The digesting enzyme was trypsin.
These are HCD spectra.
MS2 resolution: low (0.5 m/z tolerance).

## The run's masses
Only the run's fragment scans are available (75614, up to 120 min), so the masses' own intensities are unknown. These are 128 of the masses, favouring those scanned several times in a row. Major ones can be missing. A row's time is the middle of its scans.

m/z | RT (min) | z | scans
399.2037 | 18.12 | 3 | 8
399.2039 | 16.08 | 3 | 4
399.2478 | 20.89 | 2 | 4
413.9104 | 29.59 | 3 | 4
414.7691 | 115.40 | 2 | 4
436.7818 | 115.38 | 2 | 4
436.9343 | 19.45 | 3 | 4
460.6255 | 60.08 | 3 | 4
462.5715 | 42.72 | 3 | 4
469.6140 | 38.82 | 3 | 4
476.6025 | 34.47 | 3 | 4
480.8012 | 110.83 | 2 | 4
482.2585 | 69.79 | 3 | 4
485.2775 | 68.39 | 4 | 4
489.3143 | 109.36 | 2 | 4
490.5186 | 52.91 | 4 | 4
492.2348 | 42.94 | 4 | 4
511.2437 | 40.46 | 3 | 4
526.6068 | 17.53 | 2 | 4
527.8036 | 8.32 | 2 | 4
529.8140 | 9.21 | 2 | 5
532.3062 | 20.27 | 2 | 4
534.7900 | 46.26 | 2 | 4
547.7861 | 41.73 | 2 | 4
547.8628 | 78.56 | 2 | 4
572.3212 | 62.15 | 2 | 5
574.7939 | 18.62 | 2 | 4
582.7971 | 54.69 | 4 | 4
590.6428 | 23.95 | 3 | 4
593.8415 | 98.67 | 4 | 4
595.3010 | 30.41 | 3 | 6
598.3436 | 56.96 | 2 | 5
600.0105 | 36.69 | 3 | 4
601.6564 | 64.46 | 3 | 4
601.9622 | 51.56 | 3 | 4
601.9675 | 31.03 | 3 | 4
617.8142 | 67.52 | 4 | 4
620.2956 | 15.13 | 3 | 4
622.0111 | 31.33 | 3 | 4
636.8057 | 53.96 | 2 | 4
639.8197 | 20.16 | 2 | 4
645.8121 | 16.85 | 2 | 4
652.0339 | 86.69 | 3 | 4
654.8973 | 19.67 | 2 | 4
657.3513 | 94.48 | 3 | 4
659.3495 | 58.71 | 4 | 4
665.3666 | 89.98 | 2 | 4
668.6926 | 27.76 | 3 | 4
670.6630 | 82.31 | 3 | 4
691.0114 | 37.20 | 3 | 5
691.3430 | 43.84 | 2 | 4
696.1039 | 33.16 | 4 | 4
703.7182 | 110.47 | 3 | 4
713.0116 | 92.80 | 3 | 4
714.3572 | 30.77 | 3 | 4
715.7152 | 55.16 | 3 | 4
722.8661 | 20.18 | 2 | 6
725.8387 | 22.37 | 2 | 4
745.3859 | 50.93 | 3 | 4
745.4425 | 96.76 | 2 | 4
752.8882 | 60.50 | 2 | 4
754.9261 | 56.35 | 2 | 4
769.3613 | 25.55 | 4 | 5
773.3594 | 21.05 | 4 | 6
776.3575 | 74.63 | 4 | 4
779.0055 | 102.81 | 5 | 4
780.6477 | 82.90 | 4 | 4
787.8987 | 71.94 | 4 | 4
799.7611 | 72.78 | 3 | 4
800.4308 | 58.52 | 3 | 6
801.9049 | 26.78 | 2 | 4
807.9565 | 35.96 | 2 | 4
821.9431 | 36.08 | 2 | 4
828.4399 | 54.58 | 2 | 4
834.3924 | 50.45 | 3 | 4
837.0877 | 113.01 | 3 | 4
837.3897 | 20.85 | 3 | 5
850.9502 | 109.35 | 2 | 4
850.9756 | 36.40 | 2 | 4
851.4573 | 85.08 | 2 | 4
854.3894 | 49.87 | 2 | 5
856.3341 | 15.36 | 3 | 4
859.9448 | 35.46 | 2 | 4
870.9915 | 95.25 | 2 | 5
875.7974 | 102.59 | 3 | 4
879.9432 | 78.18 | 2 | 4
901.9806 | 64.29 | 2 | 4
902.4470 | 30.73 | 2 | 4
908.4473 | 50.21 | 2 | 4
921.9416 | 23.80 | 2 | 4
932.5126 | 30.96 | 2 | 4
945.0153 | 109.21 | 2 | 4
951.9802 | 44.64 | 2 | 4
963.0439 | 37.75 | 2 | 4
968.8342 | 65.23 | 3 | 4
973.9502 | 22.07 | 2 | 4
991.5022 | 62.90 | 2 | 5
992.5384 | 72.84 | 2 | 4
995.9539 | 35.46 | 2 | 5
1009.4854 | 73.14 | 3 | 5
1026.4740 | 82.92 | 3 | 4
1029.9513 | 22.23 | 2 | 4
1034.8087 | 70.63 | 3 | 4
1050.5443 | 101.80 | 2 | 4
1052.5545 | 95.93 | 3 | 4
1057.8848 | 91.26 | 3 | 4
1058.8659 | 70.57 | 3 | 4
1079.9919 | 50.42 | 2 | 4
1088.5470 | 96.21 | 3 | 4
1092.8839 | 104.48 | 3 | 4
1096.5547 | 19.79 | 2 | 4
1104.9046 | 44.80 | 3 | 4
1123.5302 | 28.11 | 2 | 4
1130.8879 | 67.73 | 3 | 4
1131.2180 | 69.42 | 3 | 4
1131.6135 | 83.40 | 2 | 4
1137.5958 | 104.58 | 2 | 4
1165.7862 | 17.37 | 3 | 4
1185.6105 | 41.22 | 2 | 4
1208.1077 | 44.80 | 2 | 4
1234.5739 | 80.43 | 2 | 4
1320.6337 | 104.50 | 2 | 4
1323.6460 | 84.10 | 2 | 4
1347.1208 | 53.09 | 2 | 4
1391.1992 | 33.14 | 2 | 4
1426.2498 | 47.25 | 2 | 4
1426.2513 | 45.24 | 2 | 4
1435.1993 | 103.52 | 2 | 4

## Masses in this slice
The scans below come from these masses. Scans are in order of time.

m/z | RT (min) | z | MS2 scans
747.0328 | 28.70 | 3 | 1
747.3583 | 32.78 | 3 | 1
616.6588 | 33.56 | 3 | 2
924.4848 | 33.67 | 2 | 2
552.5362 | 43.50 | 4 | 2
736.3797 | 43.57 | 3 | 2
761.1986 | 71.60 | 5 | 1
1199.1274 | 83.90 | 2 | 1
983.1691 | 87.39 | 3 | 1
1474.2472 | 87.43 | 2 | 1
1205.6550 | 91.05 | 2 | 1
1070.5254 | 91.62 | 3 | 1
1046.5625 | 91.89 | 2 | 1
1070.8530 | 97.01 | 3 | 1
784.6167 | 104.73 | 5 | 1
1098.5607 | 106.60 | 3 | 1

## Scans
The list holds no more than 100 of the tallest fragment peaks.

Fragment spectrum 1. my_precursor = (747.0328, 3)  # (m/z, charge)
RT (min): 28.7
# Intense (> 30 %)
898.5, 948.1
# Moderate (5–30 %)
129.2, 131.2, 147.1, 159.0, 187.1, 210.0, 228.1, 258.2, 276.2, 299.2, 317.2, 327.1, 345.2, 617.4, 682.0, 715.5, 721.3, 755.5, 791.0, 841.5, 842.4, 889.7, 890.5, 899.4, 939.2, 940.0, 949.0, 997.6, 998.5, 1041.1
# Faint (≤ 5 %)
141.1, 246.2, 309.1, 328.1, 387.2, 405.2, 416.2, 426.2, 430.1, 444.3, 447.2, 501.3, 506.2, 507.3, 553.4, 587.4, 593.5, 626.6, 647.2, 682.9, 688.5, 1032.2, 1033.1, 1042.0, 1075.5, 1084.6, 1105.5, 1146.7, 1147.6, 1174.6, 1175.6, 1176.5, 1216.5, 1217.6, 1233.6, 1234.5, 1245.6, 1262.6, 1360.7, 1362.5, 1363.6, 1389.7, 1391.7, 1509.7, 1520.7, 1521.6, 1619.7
Candidate sequences:
#1 ASSVVNTAFEQREVSQTEEK [99%]
Interpreted peaks: [(147.1, "y1+"), (276.2, "y2+"), (405.2, "y3+"), (506.2, "y4+"), (721.3, "y6+"), (1105.5, "y9+"), (553.4, "y9++"), (1233.6, "y10+"), (682.0, "y11++"), (1509.7, "y12+"), (755.5, "y12++"), (791.0, "y13++"), (841.5, "y14++"), (898.5, "y15++"), (948.1, "y16++"), (997.6, "y17++"), (1041.1, "y18++"), (1084.6, "y19++"), (159.0, "b2+"), (246.2, "b3+"), (345.2, "b4+"), (444.3, "b5+"), (129.2, "y1-H2O+"), (258.2, "y2-H2O+"), (387.2, "y3-H2O+"), (889.7, "y15-H2O++"), (939.2, "y16-H2O++"), (1075.5, "y19-H2O++"), (141.1, "b2-H2O+"), (228.1, "b3-H2O+"), (327.1, "b4-H2O+"), (426.2, "b5-H2O+"), (131.2, "a2+"), (317.2, "a4+"), (416.2, "a5+"), (507.3, "y4+ iso1"), (1234.5, "y10+ iso1")]

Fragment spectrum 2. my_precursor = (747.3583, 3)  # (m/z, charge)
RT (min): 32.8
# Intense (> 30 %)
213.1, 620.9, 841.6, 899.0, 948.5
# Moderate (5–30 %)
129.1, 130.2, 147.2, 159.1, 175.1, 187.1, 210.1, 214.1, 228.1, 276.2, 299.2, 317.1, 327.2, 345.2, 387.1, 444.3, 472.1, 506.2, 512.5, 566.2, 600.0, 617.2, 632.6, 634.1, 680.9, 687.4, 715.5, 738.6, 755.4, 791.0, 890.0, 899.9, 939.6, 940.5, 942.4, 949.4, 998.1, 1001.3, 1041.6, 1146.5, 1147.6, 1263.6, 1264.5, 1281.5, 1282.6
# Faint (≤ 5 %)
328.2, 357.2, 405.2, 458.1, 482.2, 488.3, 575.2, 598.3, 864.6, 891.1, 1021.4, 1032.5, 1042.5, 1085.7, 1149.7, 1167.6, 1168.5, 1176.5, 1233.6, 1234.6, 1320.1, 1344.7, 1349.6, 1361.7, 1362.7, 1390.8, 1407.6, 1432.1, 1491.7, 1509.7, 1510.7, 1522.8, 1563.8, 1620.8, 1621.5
Relative to scan 1, the neutral mass is about 0.98 Da heavier. Recurring here: scan 1's y10+, y12+, y12++, y13++, y14++, y16++, y17++ and y18++.
Candidate sequences:
#1 ASSVVN[Deamidated]TAFEQREVSQTEEK [98%]
Interpreted peaks: [(147.2, "y1+"), (276.2, "y2+"), (405.2, "y3+"), (506.2, "y4+"), (634.1, "y5+"), (1233.6, "y10+"), (1362.7, "y11+"), (1509.7, "y12+"), (755.4, "y12++"), (791.0, "y13++"), (841.6, "y14++"), (899.0, "y15++"), (600.0, "y15+++"), (948.5, "y16++"), (998.1, "y17++"), (1041.6, "y18++"), (159.1, "b2+"), (345.2, "b4+"), (444.3, "b5+"), (129.1, "y1-H2O+"), (488.3, "y4-H2O+"), (890.0, "y15-H2O++"), (939.6, "y16-H2O++"), (1032.5, "y18-H2O++"), (228.1, "b3-H2O+"), (327.2, "b4-H2O+"), (317.1, "a4+"), (1234.6, "y10+ iso1")]

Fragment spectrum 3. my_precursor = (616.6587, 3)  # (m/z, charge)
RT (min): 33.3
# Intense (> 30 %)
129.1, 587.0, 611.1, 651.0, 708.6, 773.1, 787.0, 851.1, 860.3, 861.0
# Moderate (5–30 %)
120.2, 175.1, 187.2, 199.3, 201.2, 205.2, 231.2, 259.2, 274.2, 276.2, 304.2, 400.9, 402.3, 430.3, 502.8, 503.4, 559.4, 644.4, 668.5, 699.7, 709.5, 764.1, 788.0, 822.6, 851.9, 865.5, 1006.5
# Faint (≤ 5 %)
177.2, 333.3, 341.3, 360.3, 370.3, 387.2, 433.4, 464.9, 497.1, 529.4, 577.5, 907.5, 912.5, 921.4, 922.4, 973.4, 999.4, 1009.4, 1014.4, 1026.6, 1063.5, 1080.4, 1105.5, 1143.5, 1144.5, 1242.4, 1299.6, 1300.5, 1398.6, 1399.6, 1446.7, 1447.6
Candidate sequences:
#1 FGVEDGSVEGLRAEVRK [99%]
Interpreted peaks: [(402.3, "y3+"), (464.9, "y8++"), (529.4, "y9++"), (651.0, "y12++"), (708.6, "y13++"), (773.1, "y14++"), (822.6, "y15++"), (851.1, "y16++"), (205.2, "b2+"), (304.2, "b3+"), (433.4, "b4+"), (1446.7, "b14+"), (129.1, "y1-H2O+"), (764.1, "y14-H2O++"), (187.2, "b2-H2O+"), (387.2, "b8-H2O++"), (1299.6, "b13-H2O+"), (177.2, "a2+"), (276.2, "a3+"), (611.1, "precursor-H2O+++"), (120.2, "imm(F)"), (1300.5, "b13-H2O+ iso1"), (1447.6, "b14+ iso1")]

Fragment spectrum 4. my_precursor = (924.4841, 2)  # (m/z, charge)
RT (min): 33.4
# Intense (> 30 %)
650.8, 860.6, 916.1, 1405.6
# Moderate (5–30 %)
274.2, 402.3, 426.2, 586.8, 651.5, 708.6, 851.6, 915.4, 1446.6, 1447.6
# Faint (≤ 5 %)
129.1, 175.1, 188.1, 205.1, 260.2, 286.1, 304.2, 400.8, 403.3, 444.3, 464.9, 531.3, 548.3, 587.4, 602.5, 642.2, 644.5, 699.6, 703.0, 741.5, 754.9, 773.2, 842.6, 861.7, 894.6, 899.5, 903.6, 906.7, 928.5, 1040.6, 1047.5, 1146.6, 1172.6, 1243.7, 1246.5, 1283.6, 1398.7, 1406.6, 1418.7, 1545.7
The same neutral mass as scan 3, at another charge and at about the same time. Recurring here: that scan's b14+, y3+, y8++, y12++ and y13++.
Candidate sequences:
#1 FGVEDGSVEGLRAEVRK [99%]
Interpreted peaks: [(402.3, "y3+"), (531.3, "y4+"), (602.5, "y5+"), (928.5, "y8+"), (464.9, "y8++"), (650.8, "y12++"), (708.6, "y13++"), (1246.5, "b12+"), (1446.6, "b14+"), (1545.7, "b15+"), (587.4, "b6-H2O+"), (915.4, "precursor-H2O++"), (403.3, "y3+ iso1"), (1447.6, "b14+ iso1")]

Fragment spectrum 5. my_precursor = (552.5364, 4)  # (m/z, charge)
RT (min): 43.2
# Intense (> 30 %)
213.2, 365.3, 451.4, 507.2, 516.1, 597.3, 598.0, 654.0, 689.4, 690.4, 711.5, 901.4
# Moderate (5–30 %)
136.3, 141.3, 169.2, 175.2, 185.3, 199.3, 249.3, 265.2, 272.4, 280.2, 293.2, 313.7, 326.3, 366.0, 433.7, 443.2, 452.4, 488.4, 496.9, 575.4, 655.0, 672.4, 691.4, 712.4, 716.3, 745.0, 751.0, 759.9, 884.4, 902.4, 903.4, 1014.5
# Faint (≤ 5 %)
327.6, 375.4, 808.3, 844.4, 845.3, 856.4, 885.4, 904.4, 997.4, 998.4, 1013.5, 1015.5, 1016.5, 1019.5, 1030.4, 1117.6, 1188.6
Candidate sequences:
#1 FRALSNPDLYEGDGELRVR [99%]
Interpreted peaks: [(175.2, "y1+"), (272.4, "y4++"), (672.4, "y5+"), (365.3, "y6++"), (844.4, "y7+"), (1030.4, "y9+"), (516.1, "y9++"), (597.3, "y10++"), (711.5, "y12++"), (507.2, "y13+++"), (375.4, "b3+"), (488.4, "b4+"), (575.4, "b5+"), (689.4, "b6+"), (1014.5, "b9+"), (1013.5, "y9-NH3+"), (751.0, "y13-H2O++"), (997.4, "b9-NH3+"), (451.4, "b8++ or y8++"), (654.0, "y11++ or b11++"), (884.4, "b8-NH3+ or y8-NH3+"), (901.4, "y8+ or b8+"), (136.3, "imm(Y)"), (690.4, "b6+ iso1"), (845.3, "y7+ iso1"), (998.4, "b9-NH3+ iso1"), (1015.5, "b9+ iso1")]

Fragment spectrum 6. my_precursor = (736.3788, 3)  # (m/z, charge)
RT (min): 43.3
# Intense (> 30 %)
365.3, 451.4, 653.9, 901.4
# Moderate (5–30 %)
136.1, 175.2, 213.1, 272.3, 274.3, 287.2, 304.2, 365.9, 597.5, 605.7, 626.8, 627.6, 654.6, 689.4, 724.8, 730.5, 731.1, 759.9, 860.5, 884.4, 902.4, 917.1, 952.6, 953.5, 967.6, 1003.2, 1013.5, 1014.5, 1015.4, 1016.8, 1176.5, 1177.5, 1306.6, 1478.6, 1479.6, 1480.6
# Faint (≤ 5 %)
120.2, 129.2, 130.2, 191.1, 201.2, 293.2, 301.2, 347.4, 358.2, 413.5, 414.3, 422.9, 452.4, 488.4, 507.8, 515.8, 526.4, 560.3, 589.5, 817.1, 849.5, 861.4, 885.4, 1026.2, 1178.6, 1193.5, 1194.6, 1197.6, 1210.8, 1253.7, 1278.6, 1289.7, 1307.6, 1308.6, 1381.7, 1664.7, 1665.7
The same neutral mass as scan 5, at another charge and at about the same time. Shared peaks include scan 5's b4+, b6+, b9+, y1+, y4++, y6++, y9++ and y10++.
Candidate sequences:
#1 FRALSNPDLYEGDGELRVR [99%]
Interpreted peaks: [(175.2, "y1+"), (274.3, "y2+"), (272.3, "y4++"), (365.3, "y6++"), (422.9, "y7++"), (515.8, "y9++"), (1193.5, "y10+"), (597.5, "y10++"), (817.1, "y14++"), (860.5, "y15++"), (917.1, "y16++"), (952.6, "y17++"), (304.2, "b2+"), (488.4, "b4+"), (689.4, "b6+"), (1014.5, "b9+"), (507.8, "b9++"), (1177.5, "b10+"), (589.5, "b10++"), (1478.6, "b13+"), (1664.7, "b15+"), (967.6, "b17++"), (1013.5, "y9-NH3+"), (1176.5, "y10-NH3+"), (287.2, "b2-NH3+"), (358.2, "b3-NH3+"), (451.4, "b8++ or y8++"), (653.9, "y11++ or b11++"), (884.4, "b8-NH3+ or y8-NH3+"), (901.4, "y8+ or b8+"), (730.5, "precursor-H2O+++"), (136.1, "imm(Y)"), (1015.4, "b9+ iso1"), (1178.6, "b10+ iso1"), (1194.6, "y10+ iso1"), (1479.6, "b13+ iso1"), (1665.7, "b15+ iso1")]

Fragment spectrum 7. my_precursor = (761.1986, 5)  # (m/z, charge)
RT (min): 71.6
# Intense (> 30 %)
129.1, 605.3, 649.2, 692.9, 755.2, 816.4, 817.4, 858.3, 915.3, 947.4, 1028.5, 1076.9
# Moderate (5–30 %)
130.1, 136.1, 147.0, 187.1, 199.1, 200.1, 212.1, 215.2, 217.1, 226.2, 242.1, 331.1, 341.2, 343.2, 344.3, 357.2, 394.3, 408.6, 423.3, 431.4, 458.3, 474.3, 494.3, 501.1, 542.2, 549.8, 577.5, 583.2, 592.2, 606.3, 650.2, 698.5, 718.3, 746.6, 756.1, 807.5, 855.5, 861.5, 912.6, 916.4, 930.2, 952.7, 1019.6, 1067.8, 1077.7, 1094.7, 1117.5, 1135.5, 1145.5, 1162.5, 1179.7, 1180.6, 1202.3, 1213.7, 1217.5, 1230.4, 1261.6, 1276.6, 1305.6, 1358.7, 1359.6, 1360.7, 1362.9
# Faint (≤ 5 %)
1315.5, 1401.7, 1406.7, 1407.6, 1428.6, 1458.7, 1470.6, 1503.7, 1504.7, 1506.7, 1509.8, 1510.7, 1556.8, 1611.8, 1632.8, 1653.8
Candidate sequences:
#1 RSTIFPNMIGLTIAVHN[Deamidated]GRQHVPVFVTDEMVGHK [75%]
#2 RSTIFPNMIGLTIAVHNGRQ[Deamidated]HVPVFVTDEMVGHK [10%]
#3 something else [15%]
Interpreted peaks, assuming the first: [(147.0, "y1+"), (341.2, "y3+"), (916.4, "y8+"), (1162.5, "y10+"), (1261.6, "y11+"), (1358.7, "y12+"), (1094.7, "y19++"), (1179.7, "y21++"), (858.3, "y23+++"), (1428.6, "y26++"), (952.7, "y26+++"), (458.3, "b4+"), (605.3, "b5+"), (816.4, "b7+"), (947.4, "b8+"), (474.3, "b8++"), (1117.5, "b10+"), (1145.5, "y10-NH3+"), (1362.9, "y25-H2O++"), (226.2, "b2-H2O+"), (129.1, "a1+ or y1-H2O+"), (408.6, "b7++ or y7++"), (606.3, "b5+ iso1"), (817.4, "b7+ iso1"), (1359.6, "y12+ iso1")]

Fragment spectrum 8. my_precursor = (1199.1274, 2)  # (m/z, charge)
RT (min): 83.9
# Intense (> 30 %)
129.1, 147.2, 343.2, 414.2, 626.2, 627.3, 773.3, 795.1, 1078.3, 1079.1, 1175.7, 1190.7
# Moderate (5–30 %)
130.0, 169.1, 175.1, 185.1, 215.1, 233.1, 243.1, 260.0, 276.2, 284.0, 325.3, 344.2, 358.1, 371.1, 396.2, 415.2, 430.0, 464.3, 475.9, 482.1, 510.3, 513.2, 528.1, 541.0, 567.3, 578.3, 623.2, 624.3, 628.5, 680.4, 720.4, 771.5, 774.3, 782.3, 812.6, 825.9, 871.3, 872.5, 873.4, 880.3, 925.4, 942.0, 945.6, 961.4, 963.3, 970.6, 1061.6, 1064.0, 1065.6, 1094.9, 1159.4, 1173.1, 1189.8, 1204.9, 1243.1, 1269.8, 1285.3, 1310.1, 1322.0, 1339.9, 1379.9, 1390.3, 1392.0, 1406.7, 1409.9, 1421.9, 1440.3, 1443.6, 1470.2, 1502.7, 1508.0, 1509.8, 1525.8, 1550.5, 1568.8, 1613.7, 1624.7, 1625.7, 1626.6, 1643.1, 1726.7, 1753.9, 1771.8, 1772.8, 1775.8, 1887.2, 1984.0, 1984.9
Candidate sequences:
#1 ELPGLIADGRDMGTVVFPDAPVK [90%]
Interpreted peaks: [(147.2, "y1+"), (343.2, "y3+"), (414.2, "y4+"), (626.2, "y6+"), (773.3, "y7+"), (872.5, "y8+"), (795.1, "y15++"), (1078.3, "y21++"), (243.1, "b2+"), (510.3, "b5+"), (623.2, "b6+"), (1525.8, "b15+"), (1624.7, "b16+"), (1771.8, "b17+"), (129.1, "y1-H2O+"), (325.3, "y3-H2O+"), (396.2, "y4-H2O+"), (215.1, "a2+"), (1984.0, "b19+ or y19-NH3+"), (415.2, "y4+ iso1"), (627.3, "y6+ iso1"), (774.3, "y7+ iso1"), (1772.8, "b17+ iso1")]

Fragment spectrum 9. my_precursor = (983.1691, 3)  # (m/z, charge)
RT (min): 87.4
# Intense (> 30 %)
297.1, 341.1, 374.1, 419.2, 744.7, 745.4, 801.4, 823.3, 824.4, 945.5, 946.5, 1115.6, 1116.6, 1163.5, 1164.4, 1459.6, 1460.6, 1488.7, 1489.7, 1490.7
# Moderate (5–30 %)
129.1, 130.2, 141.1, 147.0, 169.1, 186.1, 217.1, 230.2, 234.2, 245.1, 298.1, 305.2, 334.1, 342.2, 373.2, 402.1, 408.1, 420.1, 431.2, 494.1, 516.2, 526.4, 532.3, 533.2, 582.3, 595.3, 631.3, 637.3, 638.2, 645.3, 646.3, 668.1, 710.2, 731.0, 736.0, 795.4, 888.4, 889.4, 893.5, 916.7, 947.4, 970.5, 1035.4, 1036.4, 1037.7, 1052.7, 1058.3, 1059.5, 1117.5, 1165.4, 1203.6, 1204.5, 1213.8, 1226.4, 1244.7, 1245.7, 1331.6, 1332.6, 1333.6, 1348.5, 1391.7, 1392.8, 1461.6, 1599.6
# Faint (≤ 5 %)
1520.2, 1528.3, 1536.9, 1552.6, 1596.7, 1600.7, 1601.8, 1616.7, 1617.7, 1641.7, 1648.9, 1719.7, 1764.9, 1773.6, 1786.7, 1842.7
Candidate sequences:
#1 KFFGDDLPDQPAQPFEGLGSGVIINASK [99%]
Interpreted peaks: [(147.0, "y1+"), (234.2, "y2+"), (305.2, "y3+"), (419.2, "y4+"), (532.3, "y5+"), (645.3, "y6+"), (373.2, "y7++"), (801.4, "y8+"), (888.4, "y9+"), (1115.6, "y12+"), (1244.7, "y13+"), (1391.7, "y14+"), (1488.7, "y15+"), (745.4, "y15++"), (1616.7, "y16+"), (893.5, "y18++"), (595.3, "b5+"), (710.2, "b6+"), (823.3, "b7+"), (1035.4, "b9+"), (1163.5, "b10+"), (582.3, "b10++"), (631.3, "b11++"), (1331.6, "b12+"), (1459.6, "b13+"), (916.7, "b16++"), (129.1, "y1-H2O+"), (217.1, "y2-NH3+"), (402.1, "y4-NH3+"), (736.0, "y15-H2O++"), (795.4, "a7+"), (945.5, "y10+ or b17++"), (420.1, "y4+ iso1"), (533.2, "y5+ iso1"), (646.3, "y6+ iso1"), (824.4, "b7+ iso1"), (889.4, "y9+ iso1"), (1036.4, "b9+ iso1"), (1164.4, "b10+ iso1"), (1332.6, "b12+ iso1"), (1617.7, "y16+ iso1")]

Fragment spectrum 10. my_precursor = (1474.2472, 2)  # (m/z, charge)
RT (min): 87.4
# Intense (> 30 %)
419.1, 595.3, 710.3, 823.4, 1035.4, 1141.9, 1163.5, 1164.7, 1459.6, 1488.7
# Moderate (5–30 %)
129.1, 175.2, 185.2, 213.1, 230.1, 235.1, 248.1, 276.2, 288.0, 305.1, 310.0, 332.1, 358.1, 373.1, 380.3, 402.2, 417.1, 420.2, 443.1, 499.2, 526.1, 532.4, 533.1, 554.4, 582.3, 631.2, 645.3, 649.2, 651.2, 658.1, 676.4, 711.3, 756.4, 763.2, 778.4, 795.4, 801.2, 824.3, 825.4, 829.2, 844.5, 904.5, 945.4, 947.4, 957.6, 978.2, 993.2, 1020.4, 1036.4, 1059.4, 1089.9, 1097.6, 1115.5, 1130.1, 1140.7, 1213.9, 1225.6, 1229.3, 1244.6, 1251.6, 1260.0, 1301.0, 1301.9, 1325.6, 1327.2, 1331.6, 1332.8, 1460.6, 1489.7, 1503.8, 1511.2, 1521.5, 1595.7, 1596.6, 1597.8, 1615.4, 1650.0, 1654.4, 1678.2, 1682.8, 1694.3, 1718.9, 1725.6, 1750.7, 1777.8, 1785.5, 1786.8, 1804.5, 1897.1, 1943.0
The same neutral mass as scan 9, at another charge and at about the same time. The peaks in common include scan 9's b13+, y3+, y4+, y5+, y6+, y12+, y13+ and y15+.
Candidate sequences:
#1 KFFGDDLPDQPAQPFEGLGSGVIINASK [99%]
Interpreted peaks: [(305.1, "y3+"), (419.1, "y4+"), (532.4, "y5+"), (645.3, "y6+"), (945.4, "y10+"), (1115.5, "y12+"), (1244.6, "y13+"), (1488.7, "y15+"), (844.5, "y17++"), (276.2, "b2+"), (595.3, "b5+"), (710.3, "b6+"), (823.4, "b7+"), (1035.4, "b9+"), (1163.5, "b10+"), (1331.6, "b12+"), (1459.6, "b13+"), (129.1, "y1-H2O+"), (288.0, "y3-NH3+"), (402.2, "y4-NH3+"), (1097.6, "y12-H2O+"), (248.1, "a2+"), (795.4, "a7+"), (420.2, "y4+ iso1"), (711.3, "b6+ iso1"), (824.3, "b7+ iso1"), (1036.4, "b9+ iso1"), (1164.7, "b10+ iso1"), (1460.6, "b13+ iso1"), (1489.7, "y15+ iso1")]

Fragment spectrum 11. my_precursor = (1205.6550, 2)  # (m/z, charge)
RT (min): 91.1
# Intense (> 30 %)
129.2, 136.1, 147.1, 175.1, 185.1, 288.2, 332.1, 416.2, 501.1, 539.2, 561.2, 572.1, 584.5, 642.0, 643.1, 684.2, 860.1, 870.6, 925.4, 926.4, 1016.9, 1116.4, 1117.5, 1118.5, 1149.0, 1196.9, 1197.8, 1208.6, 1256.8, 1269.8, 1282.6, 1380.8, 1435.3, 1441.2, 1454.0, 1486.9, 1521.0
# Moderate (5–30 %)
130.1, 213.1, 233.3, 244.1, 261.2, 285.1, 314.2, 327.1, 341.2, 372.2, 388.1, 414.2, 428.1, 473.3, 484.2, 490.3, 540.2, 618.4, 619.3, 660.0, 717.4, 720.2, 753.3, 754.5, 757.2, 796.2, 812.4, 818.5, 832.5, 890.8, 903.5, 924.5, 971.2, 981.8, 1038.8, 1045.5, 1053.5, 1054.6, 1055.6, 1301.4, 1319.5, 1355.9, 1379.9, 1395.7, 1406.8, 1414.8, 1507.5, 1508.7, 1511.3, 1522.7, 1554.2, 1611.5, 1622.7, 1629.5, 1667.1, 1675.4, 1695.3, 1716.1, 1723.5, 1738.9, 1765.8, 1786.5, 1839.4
Candidate sequences:
#1 NGLRVTPADQ[Deamidated]IDIITGALAGTANK [60%]
#2 N[Deamidated]GLRVTPADQIDIITGALAGTANK [35%]
Interpreted peaks, assuming the first: [(147.1, "y1+"), (261.2, "y2+"), (332.1, "y3+"), (490.3, "y5+"), (561.2, "y6+"), (903.5, "y10+"), (1486.9, "y15+"), (1149.0, "y23++"), (285.1, "b3+"), (924.5, "b9+"), (1053.5, "b10+"), (754.5, "b14++"), (129.2, "y1-H2O+"), (244.1, "y2-NH3+"), (314.2, "y3-H2O+"), (473.3, "y5-NH3+"), (720.2, "b7-H2O+"), (1196.9, "precursor-H2O++")]

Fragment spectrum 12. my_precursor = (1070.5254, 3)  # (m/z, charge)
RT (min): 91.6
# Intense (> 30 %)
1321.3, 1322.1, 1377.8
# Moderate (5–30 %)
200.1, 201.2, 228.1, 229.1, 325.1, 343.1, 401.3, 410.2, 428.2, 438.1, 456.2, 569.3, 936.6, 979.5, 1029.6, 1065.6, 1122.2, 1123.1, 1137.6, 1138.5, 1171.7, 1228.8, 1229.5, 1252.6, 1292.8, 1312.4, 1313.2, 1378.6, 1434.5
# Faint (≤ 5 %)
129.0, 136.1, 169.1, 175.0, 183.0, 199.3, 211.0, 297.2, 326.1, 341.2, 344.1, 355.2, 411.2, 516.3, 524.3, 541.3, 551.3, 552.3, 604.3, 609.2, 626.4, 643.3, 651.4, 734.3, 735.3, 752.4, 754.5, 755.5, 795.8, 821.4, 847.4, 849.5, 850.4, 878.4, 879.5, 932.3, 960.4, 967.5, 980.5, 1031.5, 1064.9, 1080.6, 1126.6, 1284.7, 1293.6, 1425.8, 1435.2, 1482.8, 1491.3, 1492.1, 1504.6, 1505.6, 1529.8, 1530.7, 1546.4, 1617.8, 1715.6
Candidate sequences:
#1 EVNLLGQNVNAWRGENYDGTTGSFADLLR [99%]
Interpreted peaks: [(175.0, "y1+"), (401.3, "y3+"), (516.3, "y4+"), (734.3, "y6+"), (821.4, "y7+"), (878.4, "y8+"), (1080.6, "y10+"), (1137.6, "y11+"), (1252.6, "y12+"), (936.6, "y17++"), (1029.6, "y18++"), (1122.2, "y20++"), (1171.7, "y21++"), (1228.8, "y22++"), (1292.8, "y23++"), (1321.3, "y24++"), (1377.8, "y25++"), (1434.5, "y26++"), (1491.3, "y27++"), (343.1, "b3+"), (456.2, "b4+"), (626.4, "b6+"), (967.5, "b9+"), (849.5, "y16-H2O++"), (211.0, "b2-H2O+"), (325.1, "b3-H2O+"), (438.1, "b4-H2O+"), (551.3, "b5-H2O+"), (1229.5, "b23-H2O++"), (428.2, "a4+"), (201.2, "a2+ or y3++"), (1312.4, "b24++ or y24-H2O++"), (136.1, "imm(Y)"), (735.3, "y6+ iso1"), (879.5, "y8+ iso1"), (1138.5, "y11+ iso1")]

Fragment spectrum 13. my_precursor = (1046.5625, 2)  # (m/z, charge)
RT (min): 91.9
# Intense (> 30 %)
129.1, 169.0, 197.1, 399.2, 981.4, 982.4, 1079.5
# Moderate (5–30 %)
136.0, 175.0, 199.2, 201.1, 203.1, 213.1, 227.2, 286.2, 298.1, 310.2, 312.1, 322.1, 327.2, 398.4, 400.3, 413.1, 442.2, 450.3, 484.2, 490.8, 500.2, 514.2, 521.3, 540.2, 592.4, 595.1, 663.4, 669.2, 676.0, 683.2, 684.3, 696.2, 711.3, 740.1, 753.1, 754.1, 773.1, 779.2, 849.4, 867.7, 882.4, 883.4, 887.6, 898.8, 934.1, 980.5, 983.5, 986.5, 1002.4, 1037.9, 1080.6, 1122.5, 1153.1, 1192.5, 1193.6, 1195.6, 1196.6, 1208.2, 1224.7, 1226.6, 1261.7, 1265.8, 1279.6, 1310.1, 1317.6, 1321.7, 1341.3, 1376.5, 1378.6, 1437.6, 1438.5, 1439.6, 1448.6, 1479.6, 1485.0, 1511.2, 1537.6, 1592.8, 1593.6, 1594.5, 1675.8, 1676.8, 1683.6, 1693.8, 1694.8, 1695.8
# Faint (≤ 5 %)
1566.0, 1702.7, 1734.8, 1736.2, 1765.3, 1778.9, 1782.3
Candidate sequences:
#1 ALHQAAAGEMVLSEALTPVLA [99%]
Interpreted peaks: [(203.1, "y2+"), (399.2, "y4+"), (500.2, "y5+"), (684.3, "y7+"), (322.1, "b3+"), (450.3, "b4+"), (521.3, "b5+"), (849.4, "b9+"), (980.5, "b10+"), (490.8, "b10++"), (1079.5, "b11+"), (1192.5, "b12+"), (1279.6, "b13+"), (1479.6, "b15+"), (1592.8, "b16+"), (1693.8, "b17+"), (1261.7, "b13-H2O+"), (1675.8, "b17-H2O+"), (400.3, "y4+ iso1"), (1080.6, "b11+ iso1"), (1193.6, "b12+ iso1"), (1593.6, "b16+ iso1"), (1676.8, "b17-H2O+ iso1"), (1694.8, "b17+ iso1")]

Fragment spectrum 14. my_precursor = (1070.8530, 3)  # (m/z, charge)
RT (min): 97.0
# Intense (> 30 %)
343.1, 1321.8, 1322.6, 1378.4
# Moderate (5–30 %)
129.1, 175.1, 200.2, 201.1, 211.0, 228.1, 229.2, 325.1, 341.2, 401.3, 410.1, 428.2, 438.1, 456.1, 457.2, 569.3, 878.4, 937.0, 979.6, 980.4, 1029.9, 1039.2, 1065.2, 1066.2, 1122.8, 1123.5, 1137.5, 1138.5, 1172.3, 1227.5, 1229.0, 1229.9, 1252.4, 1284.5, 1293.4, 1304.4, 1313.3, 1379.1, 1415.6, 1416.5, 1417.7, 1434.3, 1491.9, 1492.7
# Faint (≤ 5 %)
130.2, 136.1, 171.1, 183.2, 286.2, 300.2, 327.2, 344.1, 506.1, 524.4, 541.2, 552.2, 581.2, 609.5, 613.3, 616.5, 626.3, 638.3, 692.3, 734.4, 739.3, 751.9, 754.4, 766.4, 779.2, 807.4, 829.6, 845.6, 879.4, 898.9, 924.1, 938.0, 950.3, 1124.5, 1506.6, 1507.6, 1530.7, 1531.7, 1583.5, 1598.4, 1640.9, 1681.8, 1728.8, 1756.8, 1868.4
Against scan 12, this peptide measures about 0.98 Da heavier. Recurring here: scan 12's y6+, y8+, y11+, y12+, y17++, y18++, y22++ and y24++.
Candidate sequences:
#1 EVNLLGQNVNAWRGEN[Deamidated]YDGTTGSFADLLR [90%]
Interpreted peaks: [(175.1, "y1+"), (401.3, "y3+"), (734.4, "y6+"), (878.4, "y8+"), (979.6, "y9+"), (1137.5, "y11+"), (1252.4, "y12+"), (1415.6, "y13+"), (1530.7, "y14+"), (937.0, "y17++"), (1029.9, "y18++"), (1122.8, "y20++"), (1172.3, "y21++"), (1229.0, "y22++"), (1293.4, "y23++"), (1321.8, "y24++"), (1378.4, "y25++"), (1491.9, "y27++"), (229.2, "b2+"), (343.1, "b3+"), (456.1, "b4+"), (626.3, "b6+"), (754.4, "b7+"), (1313.3, "y24-NH3++"), (211.0, "b2-H2O+"), (325.1, "b3-H2O+"), (438.1, "b4-H2O+"), (552.2, "b5-NH3+"), (1229.9, "b23-H2O++"), (428.2, "a4+"), (136.1, "imm(Y)"), (457.2, "b4+ iso1"), (879.4, "y8+ iso1"), (980.4, "y9+ iso1"), (1138.5, "y11+ iso1"), (1416.5, "y13+ iso1")]

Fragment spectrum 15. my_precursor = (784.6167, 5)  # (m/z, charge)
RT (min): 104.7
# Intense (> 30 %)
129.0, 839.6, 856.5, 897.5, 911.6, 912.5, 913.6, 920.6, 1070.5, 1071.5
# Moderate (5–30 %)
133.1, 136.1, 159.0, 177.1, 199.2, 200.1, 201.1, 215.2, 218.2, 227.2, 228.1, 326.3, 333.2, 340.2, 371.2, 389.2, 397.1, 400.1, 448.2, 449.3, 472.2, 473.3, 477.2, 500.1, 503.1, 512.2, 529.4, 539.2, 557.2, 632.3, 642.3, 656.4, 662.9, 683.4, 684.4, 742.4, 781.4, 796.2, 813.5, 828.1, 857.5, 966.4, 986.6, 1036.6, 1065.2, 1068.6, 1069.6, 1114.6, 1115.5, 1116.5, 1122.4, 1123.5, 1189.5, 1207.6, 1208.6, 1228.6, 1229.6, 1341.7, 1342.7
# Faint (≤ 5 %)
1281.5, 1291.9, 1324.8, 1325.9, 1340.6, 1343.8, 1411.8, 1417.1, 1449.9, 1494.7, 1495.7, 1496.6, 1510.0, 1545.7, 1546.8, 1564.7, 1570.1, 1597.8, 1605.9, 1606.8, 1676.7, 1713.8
Candidate sequences:
#1 GEAKSPLLTPEKAIELLGTMQGGYNIHPLIDALDDAK [99%]
Interpreted peaks: [(218.2, "y2+"), (333.2, "y3+"), (448.2, "y4+"), (632.3, "y6+"), (1070.5, "y10+"), (1207.6, "y11+"), (1597.8, "y14+"), (828.1, "y15++"), (856.5, "y16++"), (920.6, "y17++"), (1036.6, "y19++"), (1065.2, "y20++"), (473.3, "b5+"), (683.4, "b7+"), (796.2, "b8+"), (897.5, "b9+"), (1564.7, "b15+"), (839.6, "b16++"), (129.0, "y1-H2O+"), (1189.5, "y11-H2O+"), (159.0, "a2+"), (781.4, "precursor-H2O^5"), (136.1, "imm(Y)"), (1071.5, "y10+ iso1"), (1208.6, "y11+ iso1")]

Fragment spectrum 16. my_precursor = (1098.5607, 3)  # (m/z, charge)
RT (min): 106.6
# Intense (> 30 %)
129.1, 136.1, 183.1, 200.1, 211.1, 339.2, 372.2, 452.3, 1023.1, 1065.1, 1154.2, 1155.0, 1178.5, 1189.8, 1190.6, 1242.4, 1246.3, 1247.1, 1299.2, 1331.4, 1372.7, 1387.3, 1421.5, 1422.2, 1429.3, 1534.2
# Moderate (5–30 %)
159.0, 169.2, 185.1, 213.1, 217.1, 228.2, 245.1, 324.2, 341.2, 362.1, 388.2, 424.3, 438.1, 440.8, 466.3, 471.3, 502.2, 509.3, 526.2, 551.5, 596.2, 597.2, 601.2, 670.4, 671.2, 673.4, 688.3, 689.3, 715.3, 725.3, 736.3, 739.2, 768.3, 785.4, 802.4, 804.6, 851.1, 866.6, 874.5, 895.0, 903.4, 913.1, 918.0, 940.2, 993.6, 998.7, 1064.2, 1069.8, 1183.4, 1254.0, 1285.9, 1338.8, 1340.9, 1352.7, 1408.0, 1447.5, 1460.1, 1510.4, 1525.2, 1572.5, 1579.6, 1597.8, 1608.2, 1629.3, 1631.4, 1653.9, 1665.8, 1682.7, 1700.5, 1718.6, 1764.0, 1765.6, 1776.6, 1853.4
Candidate sequences:
#1 LMEEEGILAGISSGAAVAAALKLQEDESFTNK at M+1 [99%]
Interpreted peaks: [(362.1, "y3+"), (509.3, "y4+"), (596.2, "y5+"), (725.3, "y6+"), (1338.8, "y11+"), (1764.0, "y16+"), (918.0, "y17++"), (1154.2, "y23++"), (1189.8, "y24++"), (1246.3, "y25++"), (1331.4, "y27++"), (1460.1, "y29++"), (1525.2, "y30++"), (245.1, "b2+"), (689.3, "b6+"), (802.4, "b7+"), (129.1, "y1-H2O+"), (671.2, "b6-H2O+"), (217.1, "a2+")]

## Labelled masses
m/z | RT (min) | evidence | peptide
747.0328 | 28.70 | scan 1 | ASSVVNTAFEQREVSQTEEK
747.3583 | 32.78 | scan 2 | ASSVVN[Deamidated]TAFEQREVSQTEEK
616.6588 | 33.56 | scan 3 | FGVEDGSVEGLRAEVRK
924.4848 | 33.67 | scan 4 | FGVEDGSVEGLRAEVRK
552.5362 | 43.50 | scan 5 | FRALSNPDLYEGDGELRVR
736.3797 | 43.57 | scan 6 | FRALSNPDLYEGDGELRVR
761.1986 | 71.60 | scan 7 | RSTIFPNMIGLTIAVHN[Deamidated]GRQHVPVFVTDEMVGHK (site uncertain)
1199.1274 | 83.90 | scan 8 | ELPGLIADGRDMGTVVFPDAPVK
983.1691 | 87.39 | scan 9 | KFFGDDLPDQPAQPFEGLGSGVIINASK
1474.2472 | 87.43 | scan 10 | KFFGDDLPDQPAQPFEGLGSGVIINASK
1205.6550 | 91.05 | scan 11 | NGLRVTPADQ[Deamidated]IDIITGALAGTANK (site uncertain)
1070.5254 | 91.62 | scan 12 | EVNLLGQNVNAWRGENYDGTTGSFADLLR
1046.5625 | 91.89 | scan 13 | ALHQAAAGEMVLSEALTPVLA
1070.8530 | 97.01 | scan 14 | EVNLLGQNVNAWRGEN[Deamidated]YDGTTGSFADLLR
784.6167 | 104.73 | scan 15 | GEAKSPLLTPEKAIELLGTMQGGYNIHPLIDALDDAK
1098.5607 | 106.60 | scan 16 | LMEEEGILAGISSGAAVAAALKLQEDESFTNK at M+1